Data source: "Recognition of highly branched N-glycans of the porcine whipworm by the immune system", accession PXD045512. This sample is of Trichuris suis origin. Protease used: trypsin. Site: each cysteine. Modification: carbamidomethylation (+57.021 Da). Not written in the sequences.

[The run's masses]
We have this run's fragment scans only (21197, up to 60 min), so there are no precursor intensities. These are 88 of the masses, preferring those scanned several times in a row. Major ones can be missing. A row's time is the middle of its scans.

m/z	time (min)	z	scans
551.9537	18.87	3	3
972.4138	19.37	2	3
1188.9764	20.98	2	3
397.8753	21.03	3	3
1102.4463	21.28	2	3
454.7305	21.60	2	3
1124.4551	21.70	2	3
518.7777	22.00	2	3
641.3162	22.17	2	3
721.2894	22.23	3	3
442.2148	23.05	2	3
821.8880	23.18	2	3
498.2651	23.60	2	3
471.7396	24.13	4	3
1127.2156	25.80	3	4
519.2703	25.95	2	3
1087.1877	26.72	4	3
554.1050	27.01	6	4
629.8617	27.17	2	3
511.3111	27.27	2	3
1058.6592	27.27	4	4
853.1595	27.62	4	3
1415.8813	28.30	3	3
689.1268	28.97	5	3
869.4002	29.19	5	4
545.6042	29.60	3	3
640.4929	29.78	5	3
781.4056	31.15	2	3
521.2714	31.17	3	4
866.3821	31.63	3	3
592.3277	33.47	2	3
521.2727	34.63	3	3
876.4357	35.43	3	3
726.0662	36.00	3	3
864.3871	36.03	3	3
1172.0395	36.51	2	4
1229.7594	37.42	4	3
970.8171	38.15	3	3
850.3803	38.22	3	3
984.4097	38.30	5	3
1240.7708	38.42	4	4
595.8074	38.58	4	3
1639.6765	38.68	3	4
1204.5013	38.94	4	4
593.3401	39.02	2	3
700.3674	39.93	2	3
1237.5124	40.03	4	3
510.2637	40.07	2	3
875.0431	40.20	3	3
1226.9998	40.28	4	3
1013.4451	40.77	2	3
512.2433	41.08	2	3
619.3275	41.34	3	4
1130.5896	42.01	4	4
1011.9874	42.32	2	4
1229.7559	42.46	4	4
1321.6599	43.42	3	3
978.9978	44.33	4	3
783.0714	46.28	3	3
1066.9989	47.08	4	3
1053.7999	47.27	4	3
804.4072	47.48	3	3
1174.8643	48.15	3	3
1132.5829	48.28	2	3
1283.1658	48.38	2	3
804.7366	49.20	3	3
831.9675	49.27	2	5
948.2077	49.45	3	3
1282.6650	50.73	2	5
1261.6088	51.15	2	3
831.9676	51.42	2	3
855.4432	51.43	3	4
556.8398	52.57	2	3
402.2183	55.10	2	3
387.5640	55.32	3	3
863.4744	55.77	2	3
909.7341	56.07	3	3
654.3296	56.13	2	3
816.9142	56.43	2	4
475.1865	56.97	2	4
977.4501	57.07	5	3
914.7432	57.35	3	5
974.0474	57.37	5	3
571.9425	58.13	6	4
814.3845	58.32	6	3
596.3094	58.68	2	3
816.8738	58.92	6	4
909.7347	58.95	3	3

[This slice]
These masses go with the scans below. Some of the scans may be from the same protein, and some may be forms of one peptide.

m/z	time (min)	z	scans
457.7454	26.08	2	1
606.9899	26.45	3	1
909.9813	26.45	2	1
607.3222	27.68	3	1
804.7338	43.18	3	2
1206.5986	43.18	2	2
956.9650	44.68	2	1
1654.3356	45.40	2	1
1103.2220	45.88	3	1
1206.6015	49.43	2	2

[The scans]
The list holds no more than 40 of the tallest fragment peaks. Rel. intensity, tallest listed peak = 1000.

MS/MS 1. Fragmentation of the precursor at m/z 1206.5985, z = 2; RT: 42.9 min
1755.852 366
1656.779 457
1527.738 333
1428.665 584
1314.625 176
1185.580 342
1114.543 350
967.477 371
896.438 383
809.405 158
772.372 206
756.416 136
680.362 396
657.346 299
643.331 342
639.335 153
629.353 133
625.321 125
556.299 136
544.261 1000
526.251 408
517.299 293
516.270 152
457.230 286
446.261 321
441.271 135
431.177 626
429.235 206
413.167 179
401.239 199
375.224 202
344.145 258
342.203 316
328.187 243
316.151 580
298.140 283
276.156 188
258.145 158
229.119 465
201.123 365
Leading candidate: LSDIDIVEVNEAFASQ[+0.9840]YAAVEK
Confidence: 99%
Source protein: Acetyl-CoA C-acetyltransferase (M513_10372, A0A085NEL3)
Peak identities:
201.123	b2
229.119	int. DI
258.145	y2-H2O
276.156	y2
298.140	b3-H2O
316.151	b3
328.187	int. DIV
342.203	int. IDI
344.145	int. DID
375.224	y3
401.239	a4
429.235	b4
431.177	int. SDID
441.271	int. IDIV
446.261	y4
457.230	int. DIDI
516.270	a5
517.299	y5
526.251	b5-H2O
544.261	b5
629.353	a6
639.335	b6-H2O
657.346	b6
680.362	y6
756.416	b7
809.405	y7
896.438	y8
967.477	y9
1114.543	y10
1185.580	y11
1314.625	y12
1428.665	y13
1527.738	y14
1656.779	y15
1755.852	y16

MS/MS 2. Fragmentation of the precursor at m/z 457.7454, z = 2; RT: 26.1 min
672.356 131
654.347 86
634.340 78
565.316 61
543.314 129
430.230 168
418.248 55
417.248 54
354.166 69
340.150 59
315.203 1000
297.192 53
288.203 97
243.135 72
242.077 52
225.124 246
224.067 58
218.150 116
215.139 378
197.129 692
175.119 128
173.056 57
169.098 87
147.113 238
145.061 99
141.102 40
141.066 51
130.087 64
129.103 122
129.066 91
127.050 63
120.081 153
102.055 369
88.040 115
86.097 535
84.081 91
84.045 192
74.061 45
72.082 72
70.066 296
Leading candidate: ELELDPAK
Confidence: 99%
Source protein: Acetyl-CoA C-acetyltransferase (M513_10372, A0A085NEL3)
Peak identities:
70.066	imm. P
84.045	imm. E-H2O
84.081	imm. K-NH3
86.097	imm. L/I
88.040	imm. D
102.055	a1
129.103	y1-H2O
130.087	y1-NH3
141.102	int. PA-CO
147.113	y1
169.098	int. PA
215.139	a2
218.150	y2
225.124	b2-H2O
243.135	b2
297.192	y3-H2O
315.203	y3
354.166	b3-H2O
430.230	y4
543.314	y5
654.347	y6-H2O
672.356	y6

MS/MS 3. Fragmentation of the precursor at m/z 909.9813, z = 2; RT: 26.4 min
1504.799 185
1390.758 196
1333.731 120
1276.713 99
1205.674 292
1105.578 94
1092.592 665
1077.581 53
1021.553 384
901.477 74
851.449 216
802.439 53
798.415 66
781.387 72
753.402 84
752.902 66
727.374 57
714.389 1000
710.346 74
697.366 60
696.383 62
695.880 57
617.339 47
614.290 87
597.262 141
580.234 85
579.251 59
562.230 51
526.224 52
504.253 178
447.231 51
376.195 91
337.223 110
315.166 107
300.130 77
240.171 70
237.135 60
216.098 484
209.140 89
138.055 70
Leading candidate: TNVNGGAIAIGHPLGASGGR
Confidence: 99%
Source protein: Acetyl-CoA C-acetyltransferase (M513_10372, A0A085NEL3)
Peak identities:
216.098	b2
300.130	int. NGGA
315.166	b3
376.195	y4
447.231	y5
504.253	y6
526.224	b6-NH3
597.262	b7-NH3
614.290	b7
617.339	y7
695.880	y16(2+)
696.383	y8-H2O
697.366	y8-NH3
710.346	b8-NH3
714.389	y8
727.374	b8
752.902	y17(2+)
753.402	y17(2+) iso1
781.387	b9-NH3
798.415	b9
802.439	y18(2+)
851.449	y9
901.477	prec-NH3(2+)
1021.553	y11
1077.581	a12
1092.592	y12
1105.578	b12
1205.674	y13
1276.713	y14
1333.731	y15
1390.758	y16
1504.799	y17

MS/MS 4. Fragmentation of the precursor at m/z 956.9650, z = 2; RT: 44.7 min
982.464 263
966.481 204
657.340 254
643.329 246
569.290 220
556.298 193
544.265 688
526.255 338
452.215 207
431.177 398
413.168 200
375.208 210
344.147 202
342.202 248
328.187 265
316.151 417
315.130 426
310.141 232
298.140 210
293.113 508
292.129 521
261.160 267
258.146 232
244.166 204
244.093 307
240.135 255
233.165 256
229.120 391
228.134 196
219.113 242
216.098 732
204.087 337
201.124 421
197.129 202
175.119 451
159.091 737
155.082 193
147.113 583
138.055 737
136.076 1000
Compared with scan 1, the neutral mass is about 499.27 Da lighter. Shared peaks include scan 1's b2, b3, b5 and b6. Shifted by that mass: that scan's y7 to 310.141 (y2 here).
Leading candidate: LSDIDIVEVNEAFASQY
Confidence: 80%
Alternatives: none of these (prob. 20%)
Source protein: Acetyl-CoA C-acetyltransferase (M513_10372, A0A085NEL3), if the peptide is right
Peak identities:
136.076	imm. Y
201.124	b2
292.129	y2-H2O
293.113	y2-NH3
298.140	b3-H2O
310.141	y2
315.130	int. NEA
316.151	b3
328.187	int. DIV
342.202	int. IDI
344.147	int. DID
431.177	int. SDID
526.255	b5-H2O
544.265	b5
657.340	b6

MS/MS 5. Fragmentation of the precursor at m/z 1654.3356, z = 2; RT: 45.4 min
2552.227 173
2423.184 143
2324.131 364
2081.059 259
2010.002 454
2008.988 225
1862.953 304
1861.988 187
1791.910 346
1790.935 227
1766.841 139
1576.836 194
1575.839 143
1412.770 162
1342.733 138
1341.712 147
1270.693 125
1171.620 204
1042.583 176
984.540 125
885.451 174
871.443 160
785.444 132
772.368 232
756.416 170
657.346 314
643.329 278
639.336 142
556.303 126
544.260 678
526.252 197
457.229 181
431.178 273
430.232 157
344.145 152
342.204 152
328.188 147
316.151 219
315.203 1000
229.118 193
Relative to scan 1, the neutral mass is about 895.47 Da heavier. Shared peaks include that scan's b3, b5, b6 and b7. Shifted by that mass: that scan's y2 to 1171.620 (y10 here), y3 to 1270.693 (y11 here), y4 to 1341.712 (y12 here), y5 to 1412.770 (y13 here), y6 to 1575.839 (y14 here).
Leading candidate: LSDIDIVEVNEAFASQ[+0.9840]YAAVEKELELDPAK
Confidence: 90%
Source protein: Acetyl-CoA C-acetyltransferase (M513_10372, A0A085NEL3)
Peak identities:
229.118	int. DI
315.203	y3
316.151	b3
328.188	int. DIV
342.204	int. IDI
344.145	int. DID
430.232	y4
431.178	int. SDID
457.229	int. DIDI
526.252	b5-H2O
544.260	b5
639.336	b6-H2O
657.346	b6
756.416	b7
785.444	y7
885.451	b8
984.540	b9
1042.583	y9
1171.620	y10
1270.693	y11
1341.712	y12
1412.770	y13
1575.839	y14
1576.836	y14 iso1
1791.910	y16
1862.953	y17
2010.002	y18
2081.059	y19
2324.131	y21
2423.184	y22
2552.227	y23

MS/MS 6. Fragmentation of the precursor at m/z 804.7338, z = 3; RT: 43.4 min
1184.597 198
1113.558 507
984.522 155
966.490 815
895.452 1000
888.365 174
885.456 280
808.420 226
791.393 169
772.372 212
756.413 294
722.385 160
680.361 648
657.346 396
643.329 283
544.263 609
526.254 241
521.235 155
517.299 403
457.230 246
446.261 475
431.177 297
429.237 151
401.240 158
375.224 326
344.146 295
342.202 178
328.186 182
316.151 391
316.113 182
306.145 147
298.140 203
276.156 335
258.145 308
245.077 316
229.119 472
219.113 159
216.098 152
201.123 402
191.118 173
Same neutral mass as scan 1, in a different charge state. A modification may sit on another residue here, which would move the fragments between the two sites. Shared peaks include scan 1's b5, b6, b7, y2, y3, y4, y5 and y6.
Leading candidate: LSDIDIVEVN[+0.9840]EAFASQYAAVEK
Confidence: 55%
Alternatives: LSDIDIVEVNEAFASQYAAVEK with an M+1 precursor (prob. 40%)
Deamidation and a 13C precursor both add about 1 Da.
Source protein: Acetyl-CoA C-acetyltransferase (M513_10372, A0A085NEL3)
Peak identities (first sequence):
191.118	int. AF-CO
201.123	b2
216.098	int. SQ
219.113	int. AF
229.119	int. DI
245.077	int. N[+0.9840]E
258.145	y2-H2O
276.156	y2
298.140	b3-H2O
306.145	int. FAS
316.113	int. N[+0.9840]EA
316.151	b3
328.186	int. DIV
342.202	int. IDI
344.146	int. DID
375.224	y3
401.240	a4
429.237	b4
431.177	int. SDID
446.261	y4
457.230	int. DIDI
517.299	y5
526.254	b5-H2O
544.263	b5
657.346	b6
680.361	y6
756.413	b7
791.393	y7-NH3
808.420	y7
885.456	b8
895.452	y8
966.490	y9
984.522	b9
1113.558	y10
1184.597	y11

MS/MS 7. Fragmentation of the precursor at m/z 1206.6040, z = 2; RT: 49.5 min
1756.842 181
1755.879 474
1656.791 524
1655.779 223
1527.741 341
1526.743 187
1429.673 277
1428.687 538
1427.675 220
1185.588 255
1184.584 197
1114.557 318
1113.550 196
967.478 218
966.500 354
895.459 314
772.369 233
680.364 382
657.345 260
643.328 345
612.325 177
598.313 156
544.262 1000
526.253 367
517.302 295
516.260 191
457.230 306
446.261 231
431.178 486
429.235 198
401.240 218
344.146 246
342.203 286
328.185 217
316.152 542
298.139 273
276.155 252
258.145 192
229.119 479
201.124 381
Leading candidate: LSDIDIVEVNEAFASQYAAVEK with an M+1 precursor
Confidence: 55%
Alternatives: LSDIDIVEVN[+0.9840]EAFASQYAAVEK (prob. 25%); none of these (prob. 20%)
Deamidation and a 13C precursor both add about 1 Da.
Source protein: Acetyl-CoA C-acetyltransferase (M513_10372, A0A085NEL3), if the peptide is right
Peak identities (first sequence):
201.124	b2
229.119	int. DI
258.145	y2-H2O
276.155	y2
298.139	b3-H2O
316.152	b3
328.185	int. DIV
342.203	int. IDI
344.146	int. DID
401.240	a4
429.235	b4
431.178	int. SDID
446.261	y4
457.230	int. DIDI
517.302	y5
526.253	b5-H2O
544.262	b5
657.345	b6
680.364	y6
895.459	y8
966.500	y9
1113.550	y10
1114.557	y10 iso1
1184.584	y11
1185.588	y11 iso1
1427.675	y13
1428.687	b13-NH3
1526.743	y14
1527.741	y14 iso1
1655.779	y15
1656.791	y15 iso1

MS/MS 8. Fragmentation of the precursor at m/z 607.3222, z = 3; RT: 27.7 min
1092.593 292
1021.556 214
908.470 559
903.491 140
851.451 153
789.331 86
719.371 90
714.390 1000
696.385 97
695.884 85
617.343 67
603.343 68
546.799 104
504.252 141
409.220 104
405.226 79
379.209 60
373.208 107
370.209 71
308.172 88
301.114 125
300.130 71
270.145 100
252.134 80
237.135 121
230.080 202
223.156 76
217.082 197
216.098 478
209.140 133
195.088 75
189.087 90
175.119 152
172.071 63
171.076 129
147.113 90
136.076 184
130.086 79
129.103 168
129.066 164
Leading candidate: TNVN[+0.9840]GGAIAIGHPLGASGGR
Confidence: 50%
Alternatives: TNVNGGAIAIGHPLGASGGR with an M+1 precursor (prob. 35%); TN[+0.9840]VNGGAIAIGHPLGASGGR (prob. 5%)
Deamidation and a 13C precursor both add about 1 Da.
Source protein: Acetyl-CoA C-acetyltransferase (M513_10372, A0A085NEL3)
Peak identities (first sequence):
129.066	int. GA
175.119	y1
195.088	int. GH
216.098	b2
301.114	int. N[+0.9840]GGA
308.172	int. IGH
379.209	int. AIGH
405.226	int. IGHP
504.252	y6
546.799	y12(2+)
603.343	y13(2+)
617.343	y7
695.884	y16(2+)
696.385	y8-H2O
714.390	y8
851.451	y9
908.470	y10
1021.556	y11
1092.593	y12

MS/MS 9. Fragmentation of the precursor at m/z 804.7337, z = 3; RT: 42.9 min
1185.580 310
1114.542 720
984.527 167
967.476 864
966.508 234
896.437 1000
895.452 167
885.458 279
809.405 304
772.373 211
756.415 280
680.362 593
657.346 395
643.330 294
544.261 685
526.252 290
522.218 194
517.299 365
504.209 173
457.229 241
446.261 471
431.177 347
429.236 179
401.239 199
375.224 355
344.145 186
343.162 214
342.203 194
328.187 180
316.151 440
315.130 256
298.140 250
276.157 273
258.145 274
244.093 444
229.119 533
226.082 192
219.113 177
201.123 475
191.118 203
The same neutral mass as scan 1, at another charge and at about the same time. Recurring here: scan 1's y4, y5, y6, y7, y8, y9, y10 and y11.
Leading candidate: LSDIDIVEVNEAFASQ[+0.9840]YAAVEK
Confidence: 99%
Source protein: Acetyl-CoA C-acetyltransferase (M513_10372, A0A085NEL3)
Peak identities:
191.118	int. AF-CO
201.123	b2
219.113	int. AF
226.082	int. NE-H2O
229.119	int. DI
244.093	int. NE
258.145	y2-H2O
276.157	y2
298.140	b3-H2O
315.130	int. NEA
316.151	b3
328.187	int. DIV
342.203	int. IDI
343.162	int. EVN
344.145	int. DID
375.224	y3
401.239	a4
429.236	b4
431.177	int. SDID
446.261	y4
457.229	int. DIDI
517.299	y5
526.252	b5-H2O
544.261	b5
657.346	b6
680.362	y6
756.415	b7
809.405	y7
885.458	b8
896.437	y8
966.508	b9-H2O
967.476	y9
984.527	b9
1114.542	y10
1185.580	y11

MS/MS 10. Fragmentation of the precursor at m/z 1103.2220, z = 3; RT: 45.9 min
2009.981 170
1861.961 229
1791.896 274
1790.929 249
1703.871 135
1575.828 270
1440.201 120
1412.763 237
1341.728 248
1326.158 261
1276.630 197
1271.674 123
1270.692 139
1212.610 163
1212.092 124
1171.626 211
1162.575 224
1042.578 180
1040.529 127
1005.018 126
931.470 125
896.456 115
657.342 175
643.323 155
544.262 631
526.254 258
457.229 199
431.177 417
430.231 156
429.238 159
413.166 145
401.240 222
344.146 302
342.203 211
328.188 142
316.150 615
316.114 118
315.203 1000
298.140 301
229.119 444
Same neutral mass as scan 5, in a different charge state and at about the same time. A modification may sit on another residue here, which would move the fragments between the two sites. The peaks in common include that scan's y3, y4, y9, y10, y11, y12, y13 and y14.
Leading candidate: LSDIDIVEVN[+0.9840]EAFASQYAAVEKELELDPAK
Confidence: 90%
Alternatives: LSDIDIVEVNEAFASQ[+0.9840]YAAVEKELELDPAK (prob. 5%)
Positional isomers that this scan does not fully resolve.
Source protein: Acetyl-CoA C-acetyltransferase (M513_10372, A0A085NEL3)
Peak identities (first sequence):
229.119	int. DI
298.140	b3-H2O
315.203	y3
316.114	int. N[+0.9840]EA
316.150	b3
328.188	int. DIV
342.203	int. IDI
344.146	int. DID
401.240	a4
429.238	b4
430.231	y4
431.177	int. SDID
457.229	int. DIDI
526.254	b5-H2O
544.262	b5
657.342	b6
931.470	y17(2+)
1005.018	y18(2+)
1040.529	y19(2+)
1042.578	y9
1162.575	y21(2+)
1171.626	y10
1212.092	y22(2+)
1270.692	y11
1276.630	y23(2+)
1326.158	y24(2+)
1341.728	y12
1412.763	y13
1440.201	y26(2+)
1575.828	y14
1703.871	y15
1790.929	y16
1861.961	y17

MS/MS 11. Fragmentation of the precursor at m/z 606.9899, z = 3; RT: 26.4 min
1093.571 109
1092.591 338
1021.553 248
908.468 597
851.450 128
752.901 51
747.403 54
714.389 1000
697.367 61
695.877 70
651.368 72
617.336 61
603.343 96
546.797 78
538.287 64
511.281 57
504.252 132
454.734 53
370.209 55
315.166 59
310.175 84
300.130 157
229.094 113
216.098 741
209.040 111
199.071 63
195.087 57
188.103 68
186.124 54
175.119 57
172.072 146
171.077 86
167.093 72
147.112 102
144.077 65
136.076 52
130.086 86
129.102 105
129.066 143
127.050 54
Same neutral mass as scan 3, in a different charge state and at about the same time. Recurring here: that scan's y6, y7, y8, y9, y11, y12, y16(2+) and y17(2+).
Leading candidate: TNVNGGAIAIGHPLGASGGR
Confidence: 99%
Source protein: Acetyl-CoA C-acetyltransferase (M513_10372, A0A085NEL3)
Peak identities:
129.066	int. GA
144.077	int. NG-CO
167.093	int. GH-CO
172.072	int. NG
175.119	y1
188.103	a2
195.087	int. GH
199.071	b2-NH3
216.098	b2
229.094	int. NGG
300.130	int. NGGA
315.166	b3
454.734	y10(2+)
504.252	y6
511.281	y11(2+)
538.287	y12-NH3(2+)
546.797	y12(2+)
603.343	y13(2+)
617.336	y7
695.877	y16(2+)
697.367	y8-NH3
714.389	y8
752.901	y17(2+)
851.450	y9
908.468	y10
1021.553	y11
1092.591	y12

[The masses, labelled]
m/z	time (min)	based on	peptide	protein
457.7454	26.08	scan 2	ELELDPAK	Acetyl-CoA C-acetyltransferase (A0A085NEL3)
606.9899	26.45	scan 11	TNVNGGAIAIGHPLGASGGR	Acetyl-CoA C-acetyltransferase (A0A085NEL3)
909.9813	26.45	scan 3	TNVNGGAIAIGHPLGASGGR	Acetyl-CoA C-acetyltransferase (A0A085NEL3)
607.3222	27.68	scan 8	TNVN[+0.9840]GGAIAIGHPLGASGGR (uncertain)	Acetyl-CoA C-acetyltransferase (A0A085NEL3)
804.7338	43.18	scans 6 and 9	LSDIDIVEVNEAFASQ[+0.9840]YAAVEK	Acetyl-CoA C-acetyltransferase (A0A085NEL3)
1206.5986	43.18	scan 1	LSDIDIVEVNEAFASQ[+0.9840]YAAVEK	Acetyl-CoA C-acetyltransferase (A0A085NEL3)
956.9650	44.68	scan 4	LSDIDIVEVNEAFASQY (uncertain)	Acetyl-CoA C-acetyltransferase (A0A085NEL3), if the peptide is right
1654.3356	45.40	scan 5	LSDIDIVEVNEAFASQ[+0.9840]YAAVEKELELDPAK	Acetyl-CoA C-acetyltransferase (A0A085NEL3)
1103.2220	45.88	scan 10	LSDIDIVEVN[+0.9840]EAFASQYAAVEKELELDPAK (site uncertain)	Acetyl-CoA C-acetyltransferase (A0A085NEL3)
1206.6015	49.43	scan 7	LSDIDIVEVNEAFASQYAAVEK with an M+1 precursor (uncertain)	Acetyl-CoA C-acetyltransferase (A0A085NEL3), if the peptide is right

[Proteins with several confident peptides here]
- Scans 1, 2, 3, 5, 6, 8, 9, 10 and 11: 4 peptides of Acetyl-CoA C-acetyltransferase (M513_10372, A0A085NEL3). These scans cover residues 310-359 of its 397 residues. Scans 4 and 7 may belong here too.